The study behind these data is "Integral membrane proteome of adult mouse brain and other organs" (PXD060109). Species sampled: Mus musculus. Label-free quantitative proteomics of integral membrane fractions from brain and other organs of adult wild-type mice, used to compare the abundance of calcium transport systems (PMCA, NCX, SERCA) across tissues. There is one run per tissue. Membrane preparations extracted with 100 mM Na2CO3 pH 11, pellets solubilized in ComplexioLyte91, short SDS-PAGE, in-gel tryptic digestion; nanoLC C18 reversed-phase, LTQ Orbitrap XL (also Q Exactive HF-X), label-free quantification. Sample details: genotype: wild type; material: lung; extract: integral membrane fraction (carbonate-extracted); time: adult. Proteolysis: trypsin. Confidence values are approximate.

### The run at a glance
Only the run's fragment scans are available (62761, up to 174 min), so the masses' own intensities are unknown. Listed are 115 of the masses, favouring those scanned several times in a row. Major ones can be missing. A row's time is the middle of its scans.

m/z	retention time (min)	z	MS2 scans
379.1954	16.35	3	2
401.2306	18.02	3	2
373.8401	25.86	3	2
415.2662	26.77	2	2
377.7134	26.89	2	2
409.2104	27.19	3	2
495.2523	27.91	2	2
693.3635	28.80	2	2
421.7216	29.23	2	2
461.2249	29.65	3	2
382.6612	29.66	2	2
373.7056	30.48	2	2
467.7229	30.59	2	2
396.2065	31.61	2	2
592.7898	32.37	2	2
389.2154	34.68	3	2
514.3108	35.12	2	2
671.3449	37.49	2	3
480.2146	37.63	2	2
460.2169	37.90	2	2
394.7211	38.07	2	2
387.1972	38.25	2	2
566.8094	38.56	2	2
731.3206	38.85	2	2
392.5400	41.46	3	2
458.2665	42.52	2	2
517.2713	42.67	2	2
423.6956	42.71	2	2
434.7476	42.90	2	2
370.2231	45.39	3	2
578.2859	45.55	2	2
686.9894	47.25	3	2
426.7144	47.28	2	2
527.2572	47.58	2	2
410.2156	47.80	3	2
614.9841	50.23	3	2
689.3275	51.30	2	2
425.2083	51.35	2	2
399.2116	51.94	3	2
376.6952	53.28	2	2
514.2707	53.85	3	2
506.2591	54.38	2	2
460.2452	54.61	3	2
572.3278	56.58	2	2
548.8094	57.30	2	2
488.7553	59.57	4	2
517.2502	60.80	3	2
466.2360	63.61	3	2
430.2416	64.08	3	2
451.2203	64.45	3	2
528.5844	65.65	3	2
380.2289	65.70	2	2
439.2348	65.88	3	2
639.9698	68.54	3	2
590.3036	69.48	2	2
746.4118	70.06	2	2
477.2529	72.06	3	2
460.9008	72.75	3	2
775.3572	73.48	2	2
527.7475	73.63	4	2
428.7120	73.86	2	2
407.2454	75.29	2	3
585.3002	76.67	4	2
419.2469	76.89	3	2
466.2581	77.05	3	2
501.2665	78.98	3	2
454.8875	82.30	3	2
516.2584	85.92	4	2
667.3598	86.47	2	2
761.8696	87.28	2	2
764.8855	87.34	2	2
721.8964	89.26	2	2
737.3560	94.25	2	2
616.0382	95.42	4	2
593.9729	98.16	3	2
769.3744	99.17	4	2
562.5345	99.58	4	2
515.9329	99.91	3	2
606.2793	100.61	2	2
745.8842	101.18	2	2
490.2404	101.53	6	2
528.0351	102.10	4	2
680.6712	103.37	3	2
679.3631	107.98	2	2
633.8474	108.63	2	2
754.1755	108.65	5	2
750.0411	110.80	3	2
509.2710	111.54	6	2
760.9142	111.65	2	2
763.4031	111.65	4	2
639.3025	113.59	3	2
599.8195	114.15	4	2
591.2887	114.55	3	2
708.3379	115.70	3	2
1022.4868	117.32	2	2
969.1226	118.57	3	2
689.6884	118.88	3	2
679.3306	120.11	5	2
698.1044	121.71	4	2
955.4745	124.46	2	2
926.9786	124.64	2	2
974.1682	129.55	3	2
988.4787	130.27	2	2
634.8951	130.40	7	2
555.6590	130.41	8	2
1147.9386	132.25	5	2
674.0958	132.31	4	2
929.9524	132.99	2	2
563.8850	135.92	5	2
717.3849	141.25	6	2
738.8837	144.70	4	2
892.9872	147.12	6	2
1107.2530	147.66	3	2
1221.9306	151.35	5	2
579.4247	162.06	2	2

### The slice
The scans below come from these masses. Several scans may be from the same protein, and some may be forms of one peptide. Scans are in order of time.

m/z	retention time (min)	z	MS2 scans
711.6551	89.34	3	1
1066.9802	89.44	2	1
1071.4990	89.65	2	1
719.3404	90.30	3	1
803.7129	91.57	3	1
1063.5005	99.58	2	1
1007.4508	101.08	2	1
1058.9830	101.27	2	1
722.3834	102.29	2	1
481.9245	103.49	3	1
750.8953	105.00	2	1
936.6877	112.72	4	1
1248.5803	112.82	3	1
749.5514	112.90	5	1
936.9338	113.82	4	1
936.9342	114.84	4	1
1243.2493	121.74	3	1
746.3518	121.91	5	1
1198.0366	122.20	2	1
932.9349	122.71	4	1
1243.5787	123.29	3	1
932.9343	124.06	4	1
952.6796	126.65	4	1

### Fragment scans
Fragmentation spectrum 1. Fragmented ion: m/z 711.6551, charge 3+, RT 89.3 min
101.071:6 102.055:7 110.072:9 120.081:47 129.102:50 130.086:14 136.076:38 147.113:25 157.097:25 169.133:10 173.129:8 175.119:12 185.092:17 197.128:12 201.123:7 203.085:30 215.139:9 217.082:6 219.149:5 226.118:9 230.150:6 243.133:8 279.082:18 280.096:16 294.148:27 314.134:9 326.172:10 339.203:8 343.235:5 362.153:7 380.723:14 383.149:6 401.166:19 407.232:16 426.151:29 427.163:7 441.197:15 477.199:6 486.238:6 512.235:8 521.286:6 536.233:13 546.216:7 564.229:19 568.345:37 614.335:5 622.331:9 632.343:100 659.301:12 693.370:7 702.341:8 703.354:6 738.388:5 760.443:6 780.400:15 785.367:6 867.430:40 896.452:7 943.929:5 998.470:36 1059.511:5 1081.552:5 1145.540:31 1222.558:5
Likeliest peptide: unknown

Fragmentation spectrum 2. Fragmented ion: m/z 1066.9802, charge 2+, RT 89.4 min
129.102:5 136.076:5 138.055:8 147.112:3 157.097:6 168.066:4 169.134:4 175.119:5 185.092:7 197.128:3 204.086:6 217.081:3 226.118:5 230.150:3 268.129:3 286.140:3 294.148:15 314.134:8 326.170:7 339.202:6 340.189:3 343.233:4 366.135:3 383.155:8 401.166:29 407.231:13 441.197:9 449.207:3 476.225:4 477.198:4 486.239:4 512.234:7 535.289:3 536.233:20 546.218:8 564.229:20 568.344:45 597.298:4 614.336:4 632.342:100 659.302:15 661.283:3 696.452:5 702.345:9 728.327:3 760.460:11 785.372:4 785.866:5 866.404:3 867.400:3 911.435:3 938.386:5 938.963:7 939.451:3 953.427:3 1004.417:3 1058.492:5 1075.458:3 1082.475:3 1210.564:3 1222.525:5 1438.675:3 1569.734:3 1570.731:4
Likeliest peptide: SPTDYPVEDAFC(+47.98)KPQLM(+15.99)K
Estimated probability: 85%
Competing matches: none found
Protein: Retinoic acid-induced protein 3 (Gprc5a, Q8BHL4)
What each peak is: 129.10 (y1-H2O); 136.08 (Y immonium); 147.11 (y1); 157.10 (a2); 169.13 (int. PV-CO); 185.09 (b2); 197.13 (int. PV); 217.08 (int. TD); 226.12 (int. PQ); 230.15 (y2-CH4SO); 268.13 (b3-H2O); 286.14 (b3); 294.15 (y2); 314.13 (int. PTD); 326.17 (int. PVE); 339.20 (int. PQL); 343.23 (y3-CH4SO); 383.16 (b4-H2O); 401.17 (b4); 407.23 (y3); 441.20 (int. PVED); 477.20 (int. PTDY); 486.24 (int. PQLM(+15.99)); 512.23 (int. PVEDA); 535.29 (y4); 536.23 (a5); 546.22 (b5-H2O); 564.23 (b5); 568.34 (y5-CH4SO); 632.34 (y5); 659.30 (int. PVEDAF); 661.28 (b6); 728.33 (y12-NH3²⁺); 785.37 (y13²⁺); 911.44 (y7); 1004.42 (b9); 1058.49 (y8); 1075.46 (b10); 1222.53 (b11); 1569.73 (y13); 1570.73 (y13 iso1)

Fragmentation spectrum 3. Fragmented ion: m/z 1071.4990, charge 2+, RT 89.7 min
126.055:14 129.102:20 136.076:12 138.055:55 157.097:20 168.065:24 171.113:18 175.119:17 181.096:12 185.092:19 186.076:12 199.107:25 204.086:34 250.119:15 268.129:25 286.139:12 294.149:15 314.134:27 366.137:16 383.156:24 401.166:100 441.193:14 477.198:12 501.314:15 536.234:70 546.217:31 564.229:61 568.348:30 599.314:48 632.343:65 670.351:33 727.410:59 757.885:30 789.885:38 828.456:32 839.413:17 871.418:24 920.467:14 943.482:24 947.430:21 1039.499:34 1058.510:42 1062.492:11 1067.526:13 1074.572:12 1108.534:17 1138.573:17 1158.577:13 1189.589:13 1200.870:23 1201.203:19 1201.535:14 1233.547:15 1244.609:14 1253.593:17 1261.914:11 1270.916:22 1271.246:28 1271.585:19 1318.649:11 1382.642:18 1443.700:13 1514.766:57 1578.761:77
Relative to scan 2, the neutral mass is about 9.04 Da heavier. The peaks in common include that scan's b2, b3, b4, b5, y2 and y5. Shifted by that mass, divided by the ion's charge: scan 2's y7 to 920.47, y8 to 1067.53, y13 to 1578.76, y13²⁺ to 789.89.
Likeliest peptide: SPTDYPVEDAFC(+57.02)KPQLM(+15.99)K
Estimated probability: 99%
Competing matches: none found
Protein: Retinoic acid-induced protein 3 (Gprc5a, Q8BHL4)
What each peak is: 129.10 (y1-H2O); 136.08 (Y immonium); 157.10 (a2); 185.09 (b2); 268.13 (b3-H2O); 286.14 (b3); 294.15 (y2); 314.13 (int. PTD); 383.16 (b4-H2O); 401.17 (b4); 477.20 (int. PTDY); 536.23 (a5); 546.22 (b5-H2O); 564.23 (b5); 568.35 (y5-CH4SO); 632.34 (y5); 757.89 (y13-CH4SO²⁺); 789.89 (y13²⁺); 839.41 (y14-CH4SO²⁺); 871.42 (y14²⁺); 920.47 (y7); 1039.50 (p-CH4SO²⁺); 1062.49 (p-H2O²⁺); 1067.53 (y8); 1074.57 (y9-CH4SO); 1138.57 (y9); 1253.59 (y10); 1318.65 (y11-CH4SO); 1382.64 (y11); 1514.77 (y13-CH4SO); 1578.76 (y13)

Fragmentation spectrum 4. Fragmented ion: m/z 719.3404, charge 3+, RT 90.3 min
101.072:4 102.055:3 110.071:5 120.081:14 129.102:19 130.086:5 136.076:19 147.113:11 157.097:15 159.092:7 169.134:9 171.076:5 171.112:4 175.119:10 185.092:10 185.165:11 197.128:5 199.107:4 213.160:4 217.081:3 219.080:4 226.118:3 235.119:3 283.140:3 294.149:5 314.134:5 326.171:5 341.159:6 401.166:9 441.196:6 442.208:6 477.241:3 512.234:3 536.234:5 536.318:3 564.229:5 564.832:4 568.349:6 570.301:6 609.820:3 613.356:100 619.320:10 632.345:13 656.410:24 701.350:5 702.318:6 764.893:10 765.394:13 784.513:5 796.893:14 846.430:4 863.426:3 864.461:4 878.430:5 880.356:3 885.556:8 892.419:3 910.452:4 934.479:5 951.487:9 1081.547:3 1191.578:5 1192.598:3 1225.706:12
Likeliest peptide: SPTDYPVEDAFC(+71.04)KPQLM(+15.99)K
Estimated probability: 40%
Competing matches: none found
Protein: Retinoic acid-induced protein 3 (Gprc5a, Q8BHL4), if the peptide is right
What each peak is: 101.07 (Q immonium); 102.06 (E immonium); 120.08 (F immonium); 129.10 (y1-H2O); 130.09 (y1-NH3); 136.08 (Y immonium); 147.11 (y1); 157.10 (a2); 185.09 (b2); 294.15 (y2); 314.13 (int. PTD); 326.17 (int. PVE); 401.17 (b4); 441.20 (int. PVED); 512.23 (int. PVEDA); 536.23 (a5); 564.23 (b5); 568.35 (y5-CH4SO); 632.35 (y5); 764.89 (y13-CH4SO²⁺); 765.39 (y13-CH4SO²⁺ iso1); 796.89 (y13²⁺); 846.43 (y14-CH4SO²⁺); 878.43 (y14²⁺); 934.48 (y7); 1081.55 (y8)

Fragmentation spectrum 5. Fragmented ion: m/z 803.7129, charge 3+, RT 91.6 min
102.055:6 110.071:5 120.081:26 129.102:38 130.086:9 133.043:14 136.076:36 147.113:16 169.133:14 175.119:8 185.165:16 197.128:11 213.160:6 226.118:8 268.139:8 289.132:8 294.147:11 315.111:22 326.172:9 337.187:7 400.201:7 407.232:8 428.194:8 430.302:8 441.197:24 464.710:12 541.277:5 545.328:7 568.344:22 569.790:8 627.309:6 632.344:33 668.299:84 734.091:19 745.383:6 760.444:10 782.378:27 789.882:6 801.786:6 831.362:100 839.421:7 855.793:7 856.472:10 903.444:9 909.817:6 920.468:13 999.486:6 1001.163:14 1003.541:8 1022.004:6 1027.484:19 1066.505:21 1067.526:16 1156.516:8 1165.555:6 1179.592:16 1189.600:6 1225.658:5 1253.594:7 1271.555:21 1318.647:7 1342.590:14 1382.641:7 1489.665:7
Compared with scan 3, the neutral mass is about 267.13 Da heavier. The peaks in common include scan 3's y2, y5, y7, y10, y11 and y13²⁺. Moved by the same mass: scan 3's b4 to 668.30 (b6 here), b5 to 831.36 (b7 here).
Likeliest peptide: (-17.03)-QRSPTDYPVEDAFC(+57.02)KPQLM(+15.99)K
Estimated probability: 99%
Competing matches: none found
Protein: Retinoic acid-induced protein 3 (Gprc5a, Q8BHL4)
What each peak is: 102.06 (E immonium); 120.08 (F immonium); 129.10 (y1-H2O); 130.09 (y1-NH3); 133.04 (C(cam) immonium); 136.08 (Y immonium); 147.11 (y1); 169.13 (int. PV-CO); 197.13 (int. PV); 226.12 (int. PQ); 268.14 (b2); 289.13 (int. C(+57.02)K); 294.15 (y2); 326.17 (int. PVE); 407.23 (y3); 441.20 (int. PVED); 464.71 (b8²⁺); 568.34 (y5-CH4SO); 569.79 (y9²⁺); 627.31 (y10²⁺); 632.34 (y5); 668.30 (b6); 760.44 (y6); 782.38 (p-CH4SO³⁺); 789.88 (y13²⁺); 831.36 (b7); 856.47 (y7-CH4SO); 903.44 (y7-NH3); 920.47 (y7); 999.49 (a9); 1003.54 (y8-CH4SO); 1027.48 (b9); 1156.52 (b10); 1189.60 (y10-CH4SO); 1253.59 (y10); 1271.56 (b11); 1318.65 (y11-CH4SO); 1342.59 (b12); 1382.64 (y11); 1489.67 (b13)

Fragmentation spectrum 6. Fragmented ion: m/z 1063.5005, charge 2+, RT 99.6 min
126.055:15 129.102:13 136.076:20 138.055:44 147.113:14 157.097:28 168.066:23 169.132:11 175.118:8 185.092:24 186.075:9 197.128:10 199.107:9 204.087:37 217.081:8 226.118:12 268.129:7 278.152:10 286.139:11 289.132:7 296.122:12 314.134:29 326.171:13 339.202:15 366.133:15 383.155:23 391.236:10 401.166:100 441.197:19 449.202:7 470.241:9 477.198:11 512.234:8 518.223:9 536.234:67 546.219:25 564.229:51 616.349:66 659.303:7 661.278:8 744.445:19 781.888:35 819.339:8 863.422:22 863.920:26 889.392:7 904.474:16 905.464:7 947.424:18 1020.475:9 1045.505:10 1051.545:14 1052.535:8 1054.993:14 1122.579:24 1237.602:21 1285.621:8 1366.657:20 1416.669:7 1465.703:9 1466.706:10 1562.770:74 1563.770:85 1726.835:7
Compared with scan 3, this peptide measures about 16.00 Da lighter. The peaks in common include scan 3's b2, b3, b4 and b5. Shifted by that mass: scan 3's y2 to 278.15, y5 to 616.35, y7 to 904.47, y8 to 1051.55, y9 to 1122.58.
Likeliest peptide: SPTDYPVEDAFC(+57.02)KPQLMK
Estimated probability: 99%
Competing matches: none found
Protein: Retinoic acid-induced protein 3 (Gprc5a, Q8BHL4)
What each peak is: 129.10 (y1-H2O); 136.08 (Y immonium); 147.11 (y1); 157.10 (a2); 169.13 (int. PV-CO); 185.09 (b2); 197.13 (int. PV); 199.11 (int. PT); 217.08 (int. TD); 226.12 (int. PQ); 268.13 (b3-H2O); 278.15 (y2); 286.14 (b3); 289.13 (int. C(+57.02)K); 296.12 (int. PTD-H2O); 314.13 (int. PTD); 326.17 (int. PVE); 339.20 (int. PQL); 383.16 (b4-H2O); 391.24 (y3); 401.17 (b4); 441.20 (int. PVED); 470.24 (int. PQLM); 477.20 (int. PTDY); 512.23 (int. PVEDA); 536.23 (a5); 546.22 (b5-H2O); 564.23 (b5); 616.35 (y5); 659.30 (int. PVEDAF); 661.28 (b6); 744.45 (y6); 781.89 (y13²⁺); 863.42 (y14²⁺); 863.92 (y14²⁺ iso1); 889.39 (b8); 904.47 (y7); 1051.55 (y8); 1054.99 (p-NH3²⁺); 1122.58 (y9); 1237.60 (y10); 1366.66 (y11); 1465.70 (y12); 1466.71 (y12 iso1); 1562.77 (y13); 1563.77 (y13 iso1)

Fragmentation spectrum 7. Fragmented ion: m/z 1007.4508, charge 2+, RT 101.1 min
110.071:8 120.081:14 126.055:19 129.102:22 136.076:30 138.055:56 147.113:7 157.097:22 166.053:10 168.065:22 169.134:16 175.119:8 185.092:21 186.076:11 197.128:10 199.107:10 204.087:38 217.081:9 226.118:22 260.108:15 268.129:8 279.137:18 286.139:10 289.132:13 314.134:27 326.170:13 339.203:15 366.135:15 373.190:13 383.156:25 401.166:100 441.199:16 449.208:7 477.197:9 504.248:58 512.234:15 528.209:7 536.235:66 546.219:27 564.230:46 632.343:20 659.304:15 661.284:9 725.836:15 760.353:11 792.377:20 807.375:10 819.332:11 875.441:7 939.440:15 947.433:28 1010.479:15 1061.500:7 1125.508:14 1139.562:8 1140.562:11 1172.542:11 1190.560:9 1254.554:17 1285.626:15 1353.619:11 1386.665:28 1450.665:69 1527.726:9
Relative to scan 3, this peptide measures about 128.10 Da lighter. Recurring here: scan 3's b2, b3, b4 and b5. Moved by the same mass: scan 3's y2 to 166.05 (y1 here), y5 to 504.25 (y4 here), y7 to 792.38 (y6 here), y8 to 939.44 (y7 here), y9 to 1010.48 (y8 here).
Likeliest peptide: SPTDYPVEDAFC(+57.02)KPQLM(+15.99)
Estimated probability: 99%
Competing matches: none found
Protein: Retinoic acid-induced protein 3 (Gprc5a, Q8BHL4)
What each peak is: 120.08 (F immonium); 136.08 (Y immonium); 157.10 (a2); 166.05 (y1); 169.13 (int. PV-CO); 185.09 (b2); 197.13 (int. PV); 199.11 (int. PT); 217.08 (int. TD); 226.12 (int. PQ); 268.13 (b3-H2O); 279.14 (y2); 286.14 (b3); 289.13 (int. C(+57.02)K); 314.13 (int. PTD); 326.17 (int. PVE); 339.20 (int. PQL); 383.16 (b4-H2O); 401.17 (b4); 441.20 (int. PVED); 477.20 (int. PTDY); 504.25 (y4); 512.23 (int. PVEDA); 536.24 (a5); 546.22 (b5-H2O); 564.23 (b5); 632.34 (y5); 659.30 (int. PVEDAF); 661.28 (b6); 725.84 (y12²⁺); 760.35 (b7); 792.38 (y6); 807.38 (y13²⁺); 875.44 (y7-CH4SO); 939.44 (y7); 1010.48 (y8); 1125.51 (y9); 1254.55 (y10); 1353.62 (y11); 1386.67 (y12-CH4SO); 1450.67 (y12)

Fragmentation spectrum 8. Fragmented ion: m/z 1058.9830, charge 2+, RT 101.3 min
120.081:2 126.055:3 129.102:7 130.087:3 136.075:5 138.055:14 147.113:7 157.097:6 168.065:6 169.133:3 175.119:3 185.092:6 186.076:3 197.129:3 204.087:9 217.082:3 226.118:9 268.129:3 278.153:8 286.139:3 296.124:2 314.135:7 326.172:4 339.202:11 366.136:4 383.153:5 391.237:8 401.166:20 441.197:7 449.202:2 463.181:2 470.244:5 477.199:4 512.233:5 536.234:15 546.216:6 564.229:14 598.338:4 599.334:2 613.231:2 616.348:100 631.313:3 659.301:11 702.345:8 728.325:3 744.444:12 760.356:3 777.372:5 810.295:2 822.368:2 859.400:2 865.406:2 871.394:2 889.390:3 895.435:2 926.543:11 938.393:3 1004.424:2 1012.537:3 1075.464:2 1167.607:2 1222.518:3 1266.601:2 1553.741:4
Relative to scan 6, the neutral mass is about 9.04 Da lighter. The peaks in common include scan 6's b4, b5, b8, y1, y2, y3, y5 and y6. Moved by the same mass, divided by the ion's charge: scan 6's y7 to 895.44, y13 to 1553.74, y13²⁺ to 777.37.
Likeliest peptide: SPTDYPVEDAFC(+47.98)KPQLMK
Estimated probability: 90%
Competing matches: none found
Protein: Retinoic acid-induced protein 3 (Gprc5a, Q8BHL4)
What each peak is: 120.08 (F immonium); 129.10 (y1-H2O); 130.09 (y1-NH3); 136.08 (Y immonium); 147.11 (y1); 157.10 (a2); 169.13 (int. PV-CO); 185.09 (b2); 197.13 (int. PV); 217.08 (int. TD); 226.12 (int. PQ); 268.13 (b3-H2O); 278.15 (y2); 286.14 (b3); 296.12 (int. PTD-H2O); 314.14 (int. PTD); 326.17 (int. PVE); 339.20 (int. PQL); 383.15 (b4-H2O); 391.24 (y3); 401.17 (b4); 441.20 (int. PVED); 463.18 (int. EDAF); 470.24 (int. PQLM); 477.20 (int. PTDY); 512.23 (int. PVEDA); 536.23 (a5); 546.22 (b5-H2O); 564.23 (b5); 616.35 (y5); 659.30 (int. PVEDAF); 744.44 (y6); 760.36 (b7); 777.37 (y13²⁺); 889.39 (b8); 895.44 (y7); 1004.42 (b9); 1075.46 (b10); 1222.52 (b11); 1553.74 (y13)

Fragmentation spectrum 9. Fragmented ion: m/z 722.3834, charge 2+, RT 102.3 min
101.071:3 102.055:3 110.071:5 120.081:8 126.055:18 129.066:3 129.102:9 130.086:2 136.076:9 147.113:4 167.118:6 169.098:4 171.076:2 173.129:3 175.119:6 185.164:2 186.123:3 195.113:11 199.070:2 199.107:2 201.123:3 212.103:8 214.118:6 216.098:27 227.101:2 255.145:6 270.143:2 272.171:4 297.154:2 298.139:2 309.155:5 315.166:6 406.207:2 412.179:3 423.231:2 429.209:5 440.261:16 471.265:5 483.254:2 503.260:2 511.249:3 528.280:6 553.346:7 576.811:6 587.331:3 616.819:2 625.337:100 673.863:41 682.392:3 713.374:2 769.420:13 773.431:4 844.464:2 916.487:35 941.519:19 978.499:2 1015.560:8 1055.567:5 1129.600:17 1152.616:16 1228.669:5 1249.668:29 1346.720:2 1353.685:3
Likeliest peptide: TNVNVFSELPAPR
Estimated probability: 99%
Competing matches: none found
Protein: Retinoic acid-induced protein 3 (Gprc5a, Q8BHL4)
What each peak is: 102.06 (E immonium); 120.08 (F immonium); 175.12 (y1); 199.07 (b2-NH3); 216.10 (b2); 255.15 (y2-NH3); 272.17 (y2); 297.15 (b3-H2O); 298.14 (b3-NH3); 315.17 (b3); 412.18 (b4-NH3); 423.23 (y4-NH3); 429.21 (b4); 440.26 (y4); 511.25 (b5-NH3); 528.28 (b5); 553.35 (y5); 682.39 (y6); 713.37 (p-H2O²⁺); 769.42 (y7); 916.49 (y8); 1015.56 (y9); 1129.60 (y10); 1228.67 (y11)

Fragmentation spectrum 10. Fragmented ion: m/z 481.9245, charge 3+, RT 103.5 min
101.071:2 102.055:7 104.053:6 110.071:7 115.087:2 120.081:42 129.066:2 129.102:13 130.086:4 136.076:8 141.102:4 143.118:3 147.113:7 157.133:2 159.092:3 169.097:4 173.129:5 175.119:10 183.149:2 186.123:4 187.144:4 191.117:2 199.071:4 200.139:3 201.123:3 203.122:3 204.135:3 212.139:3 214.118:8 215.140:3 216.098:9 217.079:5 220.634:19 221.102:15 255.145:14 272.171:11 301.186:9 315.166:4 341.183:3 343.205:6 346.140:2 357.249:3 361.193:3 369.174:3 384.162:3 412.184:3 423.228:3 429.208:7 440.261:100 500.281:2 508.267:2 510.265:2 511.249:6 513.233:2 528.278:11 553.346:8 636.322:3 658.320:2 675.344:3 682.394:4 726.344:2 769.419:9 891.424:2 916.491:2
Same neutral mass as scan 9, at another charge. Recurring here: scan 9's b5, y1, y2, y4, y5, y6, y7 and y8.
Likeliest peptide: TNVNVFSELPAPR
Estimated probability: 99%
Competing matches: none found
Protein: Retinoic acid-induced protein 3 (Gprc5a, Q8BHL4)
What each peak is: 102.06 (E immonium); 120.08 (F immonium); 141.10 (int. PA-CO); 169.10 (int. PA); 175.12 (y1); 186.12 (int. NV-CO); 199.07 (b2-NH3); 214.12 (int. NV); 216.10 (b2); 220.63 (y4²⁺); 255.15 (y2-NH3); 272.17 (y2); 315.17 (b3); 343.21 (y3); 412.18 (b4-NH3); 429.21 (b4); 440.26 (y4); 500.28 (a5); 510.27 (b5-H2O); 511.25 (b5-NH3); 528.28 (b5); 553.35 (y5); 658.32 (b6-NH3); 675.34 (b6); 682.39 (y6); 769.42 (y7); 891.42 (b8); 916.49 (y8)

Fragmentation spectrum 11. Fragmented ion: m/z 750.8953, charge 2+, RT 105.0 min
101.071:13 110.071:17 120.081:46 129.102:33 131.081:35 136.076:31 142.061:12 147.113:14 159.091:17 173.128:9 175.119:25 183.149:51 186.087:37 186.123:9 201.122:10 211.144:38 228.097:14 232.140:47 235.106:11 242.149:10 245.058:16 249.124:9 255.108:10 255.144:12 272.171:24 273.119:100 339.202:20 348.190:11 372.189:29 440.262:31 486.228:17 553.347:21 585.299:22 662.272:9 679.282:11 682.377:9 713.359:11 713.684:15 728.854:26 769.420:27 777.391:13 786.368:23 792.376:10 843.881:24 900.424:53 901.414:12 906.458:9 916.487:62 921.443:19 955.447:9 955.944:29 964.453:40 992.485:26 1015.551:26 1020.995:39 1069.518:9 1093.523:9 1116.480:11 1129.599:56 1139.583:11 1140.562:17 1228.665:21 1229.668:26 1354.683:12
Relative to scan 9, the neutral mass is about 57.02 Da heavier. Shared peaks include that scan's y2, y4, y5, y7, y8, y9, y10 and y11. Shifted by that mass: that scan's b2 to 273.12, b3 to 372.19, b4 to 486.23, b5 to 585.30.
Likeliest peptide: (+57.02)-TNVNVFSELPAPR
Estimated probability: 70%
Competing matches: none found
Protein: Retinoic acid-induced protein 3 (Gprc5a, Q8BHL4), if the peptide is right
What each peak is: 120.08 (F immonium); 131.08 (a1); 175.12 (y1); 255.11 (b2-H2O); 255.14 (y2-NH3); 272.17 (y2); 273.12 (b2); 372.19 (b3); 440.26 (y4); 486.23 (b4); 553.35 (y5); 585.30 (b5); 769.42 (y7); 916.49 (y8); 1015.55 (y9); 1129.60 (y10); 1140.56 (b10-H2O); 1228.67 (y11); 1229.67 (y11 iso1)

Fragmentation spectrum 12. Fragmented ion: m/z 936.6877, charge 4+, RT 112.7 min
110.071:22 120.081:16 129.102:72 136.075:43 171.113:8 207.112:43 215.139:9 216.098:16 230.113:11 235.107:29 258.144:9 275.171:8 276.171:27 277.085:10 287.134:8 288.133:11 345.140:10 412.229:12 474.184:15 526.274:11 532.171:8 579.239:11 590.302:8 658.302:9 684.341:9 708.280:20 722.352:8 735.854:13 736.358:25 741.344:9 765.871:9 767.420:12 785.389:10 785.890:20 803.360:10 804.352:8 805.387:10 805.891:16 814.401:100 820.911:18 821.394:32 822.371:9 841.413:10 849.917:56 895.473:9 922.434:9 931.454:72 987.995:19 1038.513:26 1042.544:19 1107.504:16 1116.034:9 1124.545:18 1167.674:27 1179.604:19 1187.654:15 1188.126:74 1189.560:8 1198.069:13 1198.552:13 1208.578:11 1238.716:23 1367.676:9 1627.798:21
Likeliest peptide: AYSQEEITQGLEM(+15.99)GDTLYAPYSTHFQLQNHQK
Estimated probability: 99%
Competing matches: none found
Protein: Retinoic acid-induced protein 3 (Gprc5a, Q8BHL4)
What each peak is: 110.07 (H immonium); 120.08 (F immonium); 129.10 (y1-H2O); 136.08 (Y immonium); 171.11 (int. GL); 207.11 (a2); 215.14 (int. IT); 216.10 (int. SQ); 230.11 (int. TQ); 235.11 (b2); 258.14 (y2-NH3); 275.17 (y2); 277.09 (int. EM(+15.99)); 287.13 (int. TQG); 345.14 (int. SQE); 412.23 (y3); 474.18 (int. SQEE); 526.27 (y4); 579.24 (b5); 590.30 (y9²⁺); 684.34 (y11²⁺); 708.28 (b6); 765.87 (y12²⁺); 767.42 (y6); 803.36 (b7-H2O); 804.35 (b7-NH3); 805.39 (y13-H2O²⁺); 805.89 (y13-NH3²⁺); 814.40 (y13²⁺); 841.41 (y14-NH3²⁺); 849.92 (y14²⁺); 895.47 (y7); 922.43 (y15-H2O²⁺); 931.45 (y15²⁺); 988.00 (y16²⁺); 1038.51 (y17²⁺); 1042.54 (y8); 1107.50 (b10); 1116.03 (y19-NH3²⁺); 1124.55 (y19²⁺); 1179.60 (y9); 1189.56 (y20-NH3²⁺); 1198.07 (y20²⁺); 1367.68 (y11); 1627.80 (y13)

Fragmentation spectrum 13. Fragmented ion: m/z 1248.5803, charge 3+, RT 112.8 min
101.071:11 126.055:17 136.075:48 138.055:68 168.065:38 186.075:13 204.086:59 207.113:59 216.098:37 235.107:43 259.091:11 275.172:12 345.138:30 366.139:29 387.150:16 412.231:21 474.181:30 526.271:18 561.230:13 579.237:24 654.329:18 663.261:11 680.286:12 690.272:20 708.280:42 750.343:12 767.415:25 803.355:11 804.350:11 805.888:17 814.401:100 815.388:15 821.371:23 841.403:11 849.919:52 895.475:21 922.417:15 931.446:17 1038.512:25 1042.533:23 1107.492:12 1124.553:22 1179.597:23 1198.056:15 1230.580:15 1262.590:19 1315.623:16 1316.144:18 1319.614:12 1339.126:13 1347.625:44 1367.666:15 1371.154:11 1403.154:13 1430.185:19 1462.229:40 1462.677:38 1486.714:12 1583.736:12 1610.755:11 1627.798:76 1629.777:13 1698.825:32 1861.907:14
The same neutral mass as scan 12, at another charge and at about the same time. The peaks in common include that scan's y11, y13, y13²⁺, y14²⁺, y15²⁺, y17²⁺, y19²⁺ and y20²⁺.
Likeliest peptide: AYSQEEITQGLEM(+15.99)GDTLYAPYSTHFQLQNHQK
Estimated probability: 99%
Competing matches: none found
Protein: Retinoic acid-induced protein 3 (Gprc5a, Q8BHL4)
What each peak is: 101.07 (Q immonium); 136.08 (Y immonium); 207.11 (a2); 216.10 (int. SQ); 235.11 (b2); 259.09 (int. EE); 275.17 (y2); 345.14 (int. SQE); 387.15 (int. QEE); 412.23 (y3); 474.18 (int. SQEE); 526.27 (y4); 561.23 (b5-H2O); 579.24 (b5); 654.33 (y5); 680.29 (a6); 690.27 (b6-H2O); 708.28 (b6); 767.42 (y6); 803.36 (b7-H2O); 804.35 (b7-NH3); 805.89 (y13-NH3²⁺); 814.40 (y13²⁺); 821.37 (b7); 841.40 (y14-NH3²⁺); 849.92 (y14²⁺); 895.48 (y7); 922.42 (b8); 931.45 (y15²⁺); 1038.51 (y17²⁺); 1042.53 (y8); 1107.49 (b10); 1124.55 (y19²⁺); 1179.60 (y9); 1198.06 (y20²⁺); 1230.58 (y21-CH4SO²⁺); 1262.59 (y21²⁺); 1339.13 (y23-NH3²⁺); 1347.63 (y23²⁺); 1367.67 (y11); 1403.15 (y24-NH3²⁺); 1610.76 (y13-NH3); 1627.80 (y13); 1698.83 (y14); 1861.91 (y15)

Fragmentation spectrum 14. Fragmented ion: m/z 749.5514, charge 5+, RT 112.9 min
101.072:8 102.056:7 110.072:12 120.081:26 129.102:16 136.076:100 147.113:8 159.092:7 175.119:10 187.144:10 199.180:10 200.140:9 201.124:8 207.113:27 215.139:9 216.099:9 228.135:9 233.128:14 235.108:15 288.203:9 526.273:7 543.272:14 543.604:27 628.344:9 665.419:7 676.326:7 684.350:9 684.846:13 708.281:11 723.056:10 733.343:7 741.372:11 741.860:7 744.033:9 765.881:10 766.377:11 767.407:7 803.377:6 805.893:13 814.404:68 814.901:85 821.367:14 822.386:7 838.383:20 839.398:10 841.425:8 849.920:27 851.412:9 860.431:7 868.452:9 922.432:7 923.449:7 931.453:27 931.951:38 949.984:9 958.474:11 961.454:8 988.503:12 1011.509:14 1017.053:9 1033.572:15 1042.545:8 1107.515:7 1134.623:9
The same neutral mass as scan 12, in a different charge state and at about the same time. The peaks in common include that scan's y4, y6, y8, y11²⁺, y12²⁺, y13²⁺, y14²⁺ and y15²⁺.
Likeliest peptide: AYSQEEITQGLEM(+15.99)GDTLYAPYSTHFQLQNHQK
Estimated probability: 90%
Competing matches: none found
Protein: Retinoic acid-induced protein 3 (Gprc5a, Q8BHL4)
What each peak is: 101.07 (Q immonium); 102.06 (E immonium); 110.07 (H immonium); 120.08 (F immonium); 129.10 (y1-H2O); 136.08 (Y immonium); 147.11 (y1); 187.14 (int. IT-CO); 207.11 (a2); 215.14 (int. IT); 216.10 (int. SQ); 235.11 (b2); 526.27 (y4); 543.27 (y13³⁺); 543.60 (y13³⁺ iso1); 684.35 (y11²⁺); 684.85 (y11²⁺ iso1); 708.28 (b6); 765.88 (y12²⁺); 766.38 (y12²⁺ iso1); 767.41 (y6); 805.89 (y13-NH3²⁺); 814.40 (y13²⁺); 814.90 (y13²⁺ iso1); 821.37 (b7); 849.92 (y14²⁺); 922.43 (b8); 931.45 (y15²⁺); 931.95 (y15²⁺ iso1); 1042.55 (y8); 1107.52 (b10)

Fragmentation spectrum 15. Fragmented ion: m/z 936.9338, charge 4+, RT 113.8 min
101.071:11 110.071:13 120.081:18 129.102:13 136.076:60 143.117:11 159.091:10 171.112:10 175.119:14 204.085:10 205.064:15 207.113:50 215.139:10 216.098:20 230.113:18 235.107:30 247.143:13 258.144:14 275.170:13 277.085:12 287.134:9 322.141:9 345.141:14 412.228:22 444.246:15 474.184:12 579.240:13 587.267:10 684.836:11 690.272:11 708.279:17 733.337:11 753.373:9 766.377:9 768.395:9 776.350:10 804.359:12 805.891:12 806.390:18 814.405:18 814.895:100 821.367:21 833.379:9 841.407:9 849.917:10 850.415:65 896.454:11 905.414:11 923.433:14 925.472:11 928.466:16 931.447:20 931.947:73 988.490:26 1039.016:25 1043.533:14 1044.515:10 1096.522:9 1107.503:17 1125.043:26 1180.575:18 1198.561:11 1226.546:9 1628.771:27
Relative to scan 12, this peptide measures about 0.98 Da heavier. The peaks in common include scan 12's b2, b5, b6, b10, y2 and y3. Shifted by that mass, divided by the ion's charge: scan 12's y6 to 768.40, y7 to 896.45, y8 to 1043.53, y9 to 1180.58, y11²⁺ to 684.84.
Likeliest peptide: AYSQEEITQGLEM(+15.99)GDTLYAPYSTHFQLQN(+0.98)HQK
Estimated probability: 75%
Competing matches: AYSQEEITQGLEM(+15.99)GDTLYAPYSTHFQLQ(+0.98)NHQK (20%)
Protein: Retinoic acid-induced protein 3 (Gprc5a, Q8BHL4)
What each peak is, assuming the first: 101.07 (Q immonium); 110.07 (H immonium); 120.08 (F immonium); 129.10 (y1-H2O); 136.08 (Y immonium); 143.12 (int. GL-CO); 171.11 (int. GL); 205.06 (int. M(+15.99)G); 207.11 (a2); 215.14 (int. IT); 216.10 (int. SQ); 230.11 (int. TQ); 235.11 (b2); 258.14 (y2-NH3); 275.17 (y2); 277.09 (int. EM(+15.99)); 287.13 (int. TQG); 322.14 (b3); 345.14 (int. SQE); 412.23 (y3); 474.18 (int. SQEE); 579.24 (b5); 684.84 (y11²⁺); 690.27 (b6-H2O); 708.28 (b6); 766.38 (y12²⁺); 768.40 (y6); 805.89 (y13-H2O²⁺); 806.39 (y13-NH3²⁺); 814.90 (y13²⁺); 821.37 (b7); 841.41 (y14-H2O²⁺); 850.42 (y14²⁺); 896.45 (y7); 923.43 (y15-NH3²⁺); 931.95 (y15²⁺); 988.49 (y16²⁺); 1039.02 (y17²⁺); 1043.53 (y8); 1096.52 (y18²⁺); 1107.50 (b10); 1125.04 (y19²⁺); 1180.58 (y9); 1198.56 (y20²⁺); 1628.77 (y13)

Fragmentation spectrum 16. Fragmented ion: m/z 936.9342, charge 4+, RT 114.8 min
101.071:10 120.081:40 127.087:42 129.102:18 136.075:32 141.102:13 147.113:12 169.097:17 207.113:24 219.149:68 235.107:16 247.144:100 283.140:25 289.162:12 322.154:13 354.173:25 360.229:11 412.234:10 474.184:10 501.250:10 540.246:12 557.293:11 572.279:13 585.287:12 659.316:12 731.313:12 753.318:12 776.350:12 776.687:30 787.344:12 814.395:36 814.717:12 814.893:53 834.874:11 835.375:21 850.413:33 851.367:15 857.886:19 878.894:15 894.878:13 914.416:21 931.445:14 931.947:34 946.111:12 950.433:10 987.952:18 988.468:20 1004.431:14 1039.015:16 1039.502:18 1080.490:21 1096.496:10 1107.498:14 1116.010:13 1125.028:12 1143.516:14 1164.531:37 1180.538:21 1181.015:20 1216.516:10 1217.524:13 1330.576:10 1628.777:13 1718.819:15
Compared with scan 12, the neutral mass is about 0.99 Da heavier. Recurring here: scan 12's b2, b10 and y3. Moved by the same mass, divided by the ion's charge: scan 12's y13 to 1628.78, y13²⁺ to 814.89, y14²⁺ to 850.41, y15²⁺ to 931.95, y16²⁺ to 988.47.
Likeliest peptide: AYSQEEITQGLEM(+15.99)GDTLYAPYSTHFQLQN(+0.98)HQK
Estimated probability: 50%
Competing matches: AYSQEEITQGLEM(+15.99)GDTLYAPYSTHFQLQ(+0.98)NHQK (15%); AYSQEEITQGLEM(+15.99)GDTLYAPYSTHFQ(+0.98)LQNHQK (15%)
Protein: Retinoic acid-induced protein 3 (Gprc5a, Q8BHL4)
What each peak is, assuming the first: 101.07 (Q immonium); 120.08 (F immonium); 129.10 (y1-H2O); 136.08 (Y immonium); 147.11 (y1); 207.11 (a2); 235.11 (b2); 412.23 (y3); 474.18 (int. SQEE); 659.32 (y16³⁺); 814.89 (y13²⁺); 850.41 (y14²⁺); 931.95 (y15²⁺); 988.47 (y16²⁺); 1039.02 (y17²⁺); 1107.50 (b10); 1116.01 (y19-H2O²⁺); 1125.03 (y19²⁺); 1628.78 (y13)

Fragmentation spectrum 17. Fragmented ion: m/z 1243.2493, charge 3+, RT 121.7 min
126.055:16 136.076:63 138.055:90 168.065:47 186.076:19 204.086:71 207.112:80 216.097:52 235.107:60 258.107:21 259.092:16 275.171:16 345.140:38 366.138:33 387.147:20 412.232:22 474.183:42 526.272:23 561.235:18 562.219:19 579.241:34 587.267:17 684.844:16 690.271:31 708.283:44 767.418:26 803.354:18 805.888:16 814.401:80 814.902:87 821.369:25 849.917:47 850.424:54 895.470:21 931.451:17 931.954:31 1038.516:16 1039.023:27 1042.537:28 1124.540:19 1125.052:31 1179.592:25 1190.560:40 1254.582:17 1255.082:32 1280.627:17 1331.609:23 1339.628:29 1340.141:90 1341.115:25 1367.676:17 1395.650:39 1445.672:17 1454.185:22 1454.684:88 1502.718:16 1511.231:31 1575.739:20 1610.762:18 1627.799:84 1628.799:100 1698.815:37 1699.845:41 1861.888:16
Relative to scan 13, this peptide measures about 15.99 Da lighter. The peaks in common include that scan's y13, y13²⁺, y14, y14²⁺, y15, y15²⁺, y17²⁺ and y19²⁺. Moved by the same mass, divided by the ion's charge: that scan's y21²⁺ to 1254.58, y23²⁺ to 1339.63.
Likeliest peptide: AYSQEEITQGLEMGDTLYAPYSTHFQLQNHQK
Estimated probability: 99%
Competing matches: none found
Protein: Retinoic acid-induced protein 3 (Gprc5a, Q8BHL4)
What each peak is: 136.08 (Y immonium); 207.11 (a2); 216.10 (int. SQ); 235.11 (b2); 258.11 (int. QE); 259.09 (int. EE); 275.17 (y2); 345.14 (int. SQE); 387.15 (int. QEE); 412.23 (y3); 474.18 (int. SQEE); 526.27 (y4); 561.24 (b5-H2O); 562.22 (b5-NH3); 579.24 (b5); 690.27 (b6-H2O); 708.28 (b6); 767.42 (y6); 803.35 (b7-H2O); 805.89 (y13-NH3²⁺); 814.40 (y13²⁺); 814.90 (y13²⁺ iso1); 821.37 (b7); 849.92 (y14²⁺); 850.42 (y14²⁺ iso1); 895.47 (y7); 931.45 (y15²⁺); 931.95 (y15²⁺ iso1); 1038.52 (y17²⁺); 1039.02 (y17²⁺ iso1); 1042.54 (y8); 1124.54 (y19²⁺); 1179.59 (y9); 1254.58 (y21²⁺); 1255.08 (y21²⁺ iso1); 1280.63 (y10); 1331.61 (b12-H2O); 1339.63 (y23²⁺); 1340.14 (y23²⁺ iso1); 1367.68 (y11); 1445.67 (y25-NH3²⁺); 1454.19 (y25²⁺); 1610.76 (y13-NH3); 1627.80 (y13); 1628.80 (y13 iso1); 1698.82 (y14); 1861.89 (y15)

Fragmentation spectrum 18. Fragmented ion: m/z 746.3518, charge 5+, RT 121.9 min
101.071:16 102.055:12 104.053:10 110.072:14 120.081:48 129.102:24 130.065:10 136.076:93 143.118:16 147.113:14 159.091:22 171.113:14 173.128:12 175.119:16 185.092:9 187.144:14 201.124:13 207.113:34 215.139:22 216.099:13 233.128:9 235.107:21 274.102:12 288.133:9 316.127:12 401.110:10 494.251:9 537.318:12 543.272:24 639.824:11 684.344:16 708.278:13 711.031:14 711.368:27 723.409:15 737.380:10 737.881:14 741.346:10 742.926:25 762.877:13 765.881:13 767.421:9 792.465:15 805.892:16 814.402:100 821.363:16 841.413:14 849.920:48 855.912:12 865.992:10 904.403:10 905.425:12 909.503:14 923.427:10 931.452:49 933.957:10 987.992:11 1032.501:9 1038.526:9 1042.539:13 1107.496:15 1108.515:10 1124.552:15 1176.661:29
The same neutral mass as scan 17, in a different charge state and at about the same time. Recurring here: scan 17's b7, y6, y8, y13²⁺, y14²⁺, y15²⁺, y17²⁺ and y19²⁺.
Likeliest peptide: AYSQEEITQGLEMGDTLYAPYSTHFQLQNHQK
Estimated probability: 90%
Competing matches: none found
Protein: Retinoic acid-induced protein 3 (Gprc5a, Q8BHL4)
What each peak is: 101.07 (Q immonium); 102.06 (E immonium); 104.05 (M immonium); 110.07 (H immonium); 120.08 (F immonium); 129.10 (y1-H2O); 136.08 (Y immonium); 143.12 (int. GL-CO); 147.11 (y1); 171.11 (int. GL); 187.14 (int. IT-CO); 207.11 (a2); 215.14 (int. IT); 216.10 (int. SQ); 235.11 (b2); 274.10 (int. GDT); 543.27 (y13³⁺); 684.34 (y11²⁺); 708.28 (b6); 765.88 (y12²⁺); 767.42 (y6); 805.89 (y13-NH3²⁺); 814.40 (y13²⁺); 821.36 (b7); 841.41 (y14-NH3²⁺); 849.92 (y14²⁺); 904.40 (b8-H2O); 931.45 (y15²⁺); 987.99 (y16²⁺); 1038.53 (y17²⁺); 1042.54 (y8); 1107.50 (b10); 1124.55 (y19²⁺)

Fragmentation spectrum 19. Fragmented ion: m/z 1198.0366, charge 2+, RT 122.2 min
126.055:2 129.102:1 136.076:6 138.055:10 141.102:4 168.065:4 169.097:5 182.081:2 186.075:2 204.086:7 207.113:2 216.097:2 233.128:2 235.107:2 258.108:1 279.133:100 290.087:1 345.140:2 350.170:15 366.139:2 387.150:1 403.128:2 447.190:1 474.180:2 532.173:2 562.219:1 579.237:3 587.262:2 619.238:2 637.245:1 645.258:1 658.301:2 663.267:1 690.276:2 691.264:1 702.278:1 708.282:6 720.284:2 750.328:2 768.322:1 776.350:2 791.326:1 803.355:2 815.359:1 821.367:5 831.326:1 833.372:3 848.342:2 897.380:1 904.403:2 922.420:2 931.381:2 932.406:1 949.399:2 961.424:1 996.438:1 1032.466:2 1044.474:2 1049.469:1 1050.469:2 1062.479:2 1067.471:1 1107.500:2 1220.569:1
Relative to scan 13, the neutral mass is about 1348.66 Da lighter. Shared peaks include that scan's b2, b5, b6, b7, b8 and b10. Moved by the same mass: scan 13's y13 to 279.13 (y2 here), y14 to 350.17 (y3 here).
Likeliest peptide: AYSQEEITQGLEM(+15.99)GDTLYAPY
Estimated probability: 99%
Competing matches: none found
Protein: Retinoic acid-induced protein 3 (Gprc5a, Q8BHL4)
What each peak is: 136.08 (Y immonium); 141.10 (int. AP-CO); 169.10 (int. AP); 182.08 (y1); 207.11 (a2); 216.10 (int. SQ); 235.11 (b2); 258.11 (int. QE); 279.13 (y2); 345.14 (int. SQE); 350.17 (y3); 387.15 (int. QEE); 447.19 (int. GLEM(+15.99)); 474.18 (int. SQEE); 562.22 (b5-NH3); 579.24 (b5); 690.28 (b6-H2O); 708.28 (b6); 803.36 (b7-H2O); 821.37 (b7); 904.40 (b8-H2O); 922.42 (b8); 1032.47 (b9-H2O); 1050.47 (b9); 1107.50 (b10); 1220.57 (b11)

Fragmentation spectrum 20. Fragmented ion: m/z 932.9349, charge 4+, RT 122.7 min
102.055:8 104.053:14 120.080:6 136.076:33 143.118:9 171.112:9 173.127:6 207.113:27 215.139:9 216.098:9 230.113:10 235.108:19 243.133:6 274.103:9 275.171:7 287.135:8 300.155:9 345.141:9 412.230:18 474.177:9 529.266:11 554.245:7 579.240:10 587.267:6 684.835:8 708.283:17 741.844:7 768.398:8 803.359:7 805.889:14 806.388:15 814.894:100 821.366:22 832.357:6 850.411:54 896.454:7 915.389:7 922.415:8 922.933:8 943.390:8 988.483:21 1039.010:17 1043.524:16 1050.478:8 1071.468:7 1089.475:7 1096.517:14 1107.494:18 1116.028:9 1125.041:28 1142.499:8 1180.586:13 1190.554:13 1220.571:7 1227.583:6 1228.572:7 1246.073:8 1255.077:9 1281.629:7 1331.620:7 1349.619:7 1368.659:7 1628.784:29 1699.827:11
Compared with scan 17, the neutral mass is about 0.98 Da heavier. The peaks in common include scan 17's b2, b5, b6, b7, y2 and y3. Shifted by that mass: scan 17's y6 to 768.40, y7 to 896.45, y8 to 1043.52, y9 to 1180.59, y10 to 1281.63.
Likeliest peptide: AYSQEEITQGLEMGDTLYAPYSTHFQLQN(+0.98)HQK
Estimated probability: 75%
Competing matches: AYSQEEITQGLEMGDTLYAPYSTHFQLQ(+0.98)NHQK (20%)
Protein: Retinoic acid-induced protein 3 (Gprc5a, Q8BHL4)
What each peak is, assuming the first: 102.06 (E immonium); 104.05 (M immonium); 120.08 (F immonium); 136.08 (Y immonium); 143.12 (int. GL-CO); 171.11 (int. GL); 207.11 (a2); 215.14 (int. IT); 216.10 (int. SQ); 230.11 (int. TQ); 235.11 (b2); 243.13 (int. EI); 274.10 (int. GDT); 275.17 (y2); 287.14 (int. TQG); 300.16 (int. GLE); 345.14 (int. SQE); 412.23 (y3); 579.24 (b5); 684.84 (y11²⁺); 708.28 (b6); 768.40 (y6); 803.36 (b7-H2O); 805.89 (y13-H2O²⁺); 806.39 (y13-H2O²⁺ iso1); 814.89 (y13²⁺); 821.37 (b7); 850.41 (y14²⁺); 896.45 (y7); 922.42 (b8); 922.93 (y15-H2O²⁺); 988.48 (y16²⁺); 1039.01 (y17²⁺); 1043.52 (y8); 1050.48 (b9); 1089.48 (b10-H2O); 1096.52 (y18²⁺); 1107.49 (b10); 1116.03 (y19-H2O²⁺); 1125.04 (y19²⁺); 1180.59 (y9); 1190.55 (y20²⁺); 1220.57 (b11); 1246.07 (y21-H2O²⁺); 1255.08 (y21²⁺); 1281.63 (y10); 1331.62 (b12-H2O); 1349.62 (b12); 1368.66 (y11); 1628.78 (y13); 1699.83 (y14)

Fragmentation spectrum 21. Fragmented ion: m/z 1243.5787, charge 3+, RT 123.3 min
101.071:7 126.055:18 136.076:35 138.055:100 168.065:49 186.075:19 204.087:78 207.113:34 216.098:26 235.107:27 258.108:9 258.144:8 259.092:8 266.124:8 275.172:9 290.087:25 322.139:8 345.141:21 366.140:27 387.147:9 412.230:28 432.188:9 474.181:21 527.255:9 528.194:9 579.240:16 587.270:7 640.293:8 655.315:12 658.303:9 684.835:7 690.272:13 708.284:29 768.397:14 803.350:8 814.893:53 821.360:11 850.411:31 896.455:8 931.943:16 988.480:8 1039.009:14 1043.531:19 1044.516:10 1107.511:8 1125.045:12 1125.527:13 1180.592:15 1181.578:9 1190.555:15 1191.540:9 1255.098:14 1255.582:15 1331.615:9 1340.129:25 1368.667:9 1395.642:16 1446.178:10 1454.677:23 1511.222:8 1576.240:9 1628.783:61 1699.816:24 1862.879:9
Compared with scan 17, the neutral mass is about 0.99 Da heavier. Shared peaks include scan 17's b2, b5, b6, b7, y2 and y3. Shifted by that mass: that scan's y4 to 527.26, y6 to 768.40, y7 to 896.46, y8 to 1043.53, y9 to 1180.59.
Likeliest peptide: AYSQEEITQGLEMGDTLYAPYSTHFQLQN(+0.98)HQK
Estimated probability: 98%
Competing matches: none found
Protein: Retinoic acid-induced protein 3 (Gprc5a, Q8BHL4)
What each peak is: 101.07 (Q immonium); 136.08 (Y immonium); 207.11 (a2); 216.10 (int. SQ); 235.11 (b2); 258.11 (int. QE); 258.14 (y2-NH3); 259.09 (int. EE); 266.12 (int. HQ); 275.17 (y2); 322.14 (b3); 345.14 (int. SQE); 387.15 (int. QEE); 412.23 (y3); 432.19 (b4-H2O); 474.18 (int. SQEE); 527.26 (y4); 579.24 (b5); 655.32 (y5); 684.84 (y11²⁺); 690.27 (b6-H2O); 708.28 (b6); 768.40 (y6); 803.35 (b7-H2O); 814.89 (y13²⁺); 821.36 (b7); 850.41 (y14²⁺); 896.46 (y7); 931.94 (y15²⁺); 988.48 (y16²⁺); 1039.01 (y17²⁺); 1043.53 (y8); 1125.05 (y19²⁺); 1180.59 (y9); 1190.56 (y20²⁺); 1331.62 (b12-H2O); 1340.13 (y23²⁺); 1368.67 (y11); 1395.64 (y24-NH3²⁺); 1446.18 (y25-NH3²⁺); 1454.68 (y25²⁺); 1511.22 (y26²⁺); 1628.78 (y13); 1699.82 (y14); 1862.88 (y15)

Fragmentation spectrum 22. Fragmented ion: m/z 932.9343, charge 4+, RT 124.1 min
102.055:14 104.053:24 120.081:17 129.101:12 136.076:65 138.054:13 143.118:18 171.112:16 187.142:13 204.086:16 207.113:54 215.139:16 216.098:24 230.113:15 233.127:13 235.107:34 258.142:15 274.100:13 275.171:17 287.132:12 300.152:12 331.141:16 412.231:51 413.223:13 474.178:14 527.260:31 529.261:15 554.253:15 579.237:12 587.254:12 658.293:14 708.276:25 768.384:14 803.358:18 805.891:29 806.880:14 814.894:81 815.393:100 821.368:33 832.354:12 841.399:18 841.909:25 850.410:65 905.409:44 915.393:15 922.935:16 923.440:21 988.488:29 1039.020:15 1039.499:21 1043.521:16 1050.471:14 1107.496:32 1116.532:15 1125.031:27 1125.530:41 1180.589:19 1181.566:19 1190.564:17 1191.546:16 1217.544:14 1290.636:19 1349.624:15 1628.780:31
The same neutral mass as scan 21, at another charge. The peaks in common include that scan's y9, y13, y13²⁺, y14²⁺, y16²⁺, y17²⁺, y19²⁺ and y20²⁺.
Likeliest peptide: AYSQEEITQGLEMGDTLYAPYSTHFQLQN(+0.98)HQK
Estimated probability: 95%
Competing matches: none found
Protein: Retinoic acid-induced protein 3 (Gprc5a, Q8BHL4)
What each peak is: 102.06 (E immonium); 104.05 (M immonium); 120.08 (F immonium); 129.10 (y1-H2O); 136.08 (Y immonium); 143.12 (int. GL-CO); 171.11 (int. GL); 187.14 (int. IT-CO); 207.11 (a2); 215.14 (int. IT); 216.10 (int. SQ); 230.11 (int. TQ); 235.11 (b2); 258.14 (y2-NH3); 275.17 (y2); 412.23 (y3); 527.26 (y4); 579.24 (b5); 708.28 (b6); 803.36 (b7-H2O); 805.89 (y13-H2O²⁺); 814.89 (y13²⁺); 815.39 (y13²⁺ iso1); 821.37 (b7); 841.40 (y14-H2O²⁺); 841.91 (y14-NH3²⁺); 850.41 (y14²⁺); 922.94 (y15-H2O²⁺); 923.44 (y15-NH3²⁺); 988.49 (y16²⁺); 1039.02 (y17²⁺); 1043.52 (y8); 1050.47 (b9); 1107.50 (b10); 1116.53 (y19-NH3²⁺); 1125.03 (y19²⁺); 1125.53 (y19²⁺ iso1); 1180.59 (y9); 1181.57 (y20-H2O²⁺); 1190.56 (y20²⁺); 1349.62 (b12); 1628.78 (y13)

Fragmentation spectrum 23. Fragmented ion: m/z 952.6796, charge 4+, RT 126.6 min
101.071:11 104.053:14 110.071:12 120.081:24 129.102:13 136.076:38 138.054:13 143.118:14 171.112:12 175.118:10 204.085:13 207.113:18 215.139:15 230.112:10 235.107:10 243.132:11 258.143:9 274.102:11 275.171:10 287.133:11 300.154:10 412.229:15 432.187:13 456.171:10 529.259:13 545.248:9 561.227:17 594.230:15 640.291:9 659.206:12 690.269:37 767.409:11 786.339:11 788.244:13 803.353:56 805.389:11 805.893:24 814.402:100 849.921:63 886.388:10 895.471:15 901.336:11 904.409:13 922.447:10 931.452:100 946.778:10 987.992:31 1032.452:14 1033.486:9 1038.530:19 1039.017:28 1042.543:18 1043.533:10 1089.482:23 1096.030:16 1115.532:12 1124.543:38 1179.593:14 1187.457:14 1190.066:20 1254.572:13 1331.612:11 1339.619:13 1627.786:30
Against scan 17, this peptide measures about 79.96 Da heavier. Shared peaks include that scan's y13, y13²⁺, y14²⁺, y15²⁺, y17²⁺, y19²⁺, y21²⁺ and y23²⁺. Moved by the same mass: that scan's b5 to 659.21, b6 to 788.24, b7 to 901.34.
Likeliest peptide: AYS(+79.97)QEEITQGLEMGDTLYAPYSTHFQLQNHQK
Estimated probability: 98%
Competing matches: none found
Protein: Retinoic acid-induced protein 3 (Gprc5a, Q8BHL4)
What each peak is: 101.07 (Q immonium); 104.05 (M immonium); 110.07 (H immonium); 120.08 (F immonium); 129.10 (y1-H2O); 136.08 (Y immonium); 143.12 (int. GL-CO); 171.11 (int. GL); 207.11 (a2); 215.14 (int. IT); 230.11 (int. TQ); 235.11 (b2); 243.13 (int. EI); 258.14 (y2-NH3); 274.10 (int. GDT); 275.17 (y2); 287.13 (int. TQG); 300.15 (int. GLE); 412.23 (y3); 432.19 (b4-H3PO4); 561.23 (b5-H3PO4); 659.21 (b5); 690.27 (b6-H3PO4); 767.41 (y6); 788.24 (b6); 803.35 (b7-H3PO4); 805.39 (y13-H2O²⁺); 805.89 (y13-NH3²⁺); 814.40 (y13²⁺); 849.92 (y14²⁺); 895.47 (y7); 901.34 (b7); 904.41 (b8-H3PO4); 922.45 (y15-H2O²⁺); 931.45 (y15²⁺); 987.99 (y16²⁺); 1032.45 (b9-H3PO4); 1038.53 (y17²⁺); 1042.54 (y8); 1089.48 (b10-H3PO4); 1096.03 (y18²⁺); 1115.53 (y19-H2O²⁺); 1124.54 (y19²⁺); 1179.59 (y9); 1187.46 (b10); 1190.07 (y20²⁺); 1254.57 (y21²⁺); 1331.61 (b12-H3PO4); 1339.62 (y23²⁺); 1627.79 (y13)

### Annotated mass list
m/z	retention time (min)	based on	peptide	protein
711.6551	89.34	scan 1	unassigned	-
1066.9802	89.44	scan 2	SPTDYPVEDAFC(+47.98)KPQLM(+15.99)K	Gprc5a
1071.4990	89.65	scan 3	SPTDYPVEDAFC(+57.02)KPQLM(+15.99)K	Gprc5a
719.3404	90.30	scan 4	SPTDYPVEDAFC(+71.04)KPQLM(+15.99)K (only a guess)	Gprc5a, if the peptide is right
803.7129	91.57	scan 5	(-17.03)-QRSPTDYPVEDAFC(+57.02)KPQLM(+15.99)K	Gprc5a
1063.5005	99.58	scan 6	SPTDYPVEDAFC(+57.02)KPQLMK	Gprc5a
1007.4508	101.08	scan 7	SPTDYPVEDAFC(+57.02)KPQLM(+15.99)	Gprc5a
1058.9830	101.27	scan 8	SPTDYPVEDAFC(+47.98)KPQLMK	Gprc5a
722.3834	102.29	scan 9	TNVNVFSELPAPR	Gprc5a
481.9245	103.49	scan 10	TNVNVFSELPAPR	Gprc5a
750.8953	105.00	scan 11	(+57.02)-TNVNVFSELPAPR (uncertain)	Gprc5a, if the peptide is right
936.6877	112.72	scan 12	AYSQEEITQGLEM(+15.99)GDTLYAPYSTHFQLQNHQK	Gprc5a
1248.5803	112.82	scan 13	AYSQEEITQGLEM(+15.99)GDTLYAPYSTHFQLQNHQK	Gprc5a
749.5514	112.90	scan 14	AYSQEEITQGLEM(+15.99)GDTLYAPYSTHFQLQNHQK	Gprc5a
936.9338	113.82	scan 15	AYSQEEITQGLEM(+15.99)GDTLYAPYSTHFQLQN(+0.98)HQK (site uncertain)	Gprc5a
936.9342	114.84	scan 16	AYSQEEITQGLEM(+15.99)GDTLYAPYSTHFQLQN(+0.98)HQK (site uncertain)	Gprc5a
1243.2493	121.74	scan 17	AYSQEEITQGLEMGDTLYAPYSTHFQLQNHQK	Gprc5a
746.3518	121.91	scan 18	AYSQEEITQGLEMGDTLYAPYSTHFQLQNHQK	Gprc5a
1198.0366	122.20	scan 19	AYSQEEITQGLEM(+15.99)GDTLYAPY	Gprc5a
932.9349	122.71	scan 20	AYSQEEITQGLEMGDTLYAPYSTHFQLQN(+0.98)HQK (site uncertain)	Gprc5a
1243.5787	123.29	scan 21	AYSQEEITQGLEMGDTLYAPYSTHFQLQN(+0.98)HQK	Gprc5a
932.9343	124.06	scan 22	AYSQEEITQGLEMGDTLYAPYSTHFQLQN(+0.98)HQK	Gprc5a
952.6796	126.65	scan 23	AYS(+79.97)QEEITQGLEMGDTLYAPYSTHFQLQNHQK	Gprc5a

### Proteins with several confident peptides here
- Scans 2, 3, 5, 6, 7, 8, 9, 10, 12, 13, 14, 15, 16, 17, 18, 19, 20, 21, 22 and 23: 6 peptides of Retinoic acid-induced protein 3 (Gprc5a, Q8BHL4). These scans cover residues 162-174, 273-292 and 301-332 of its 356 residues. Scans 4 and 11 may belong here too.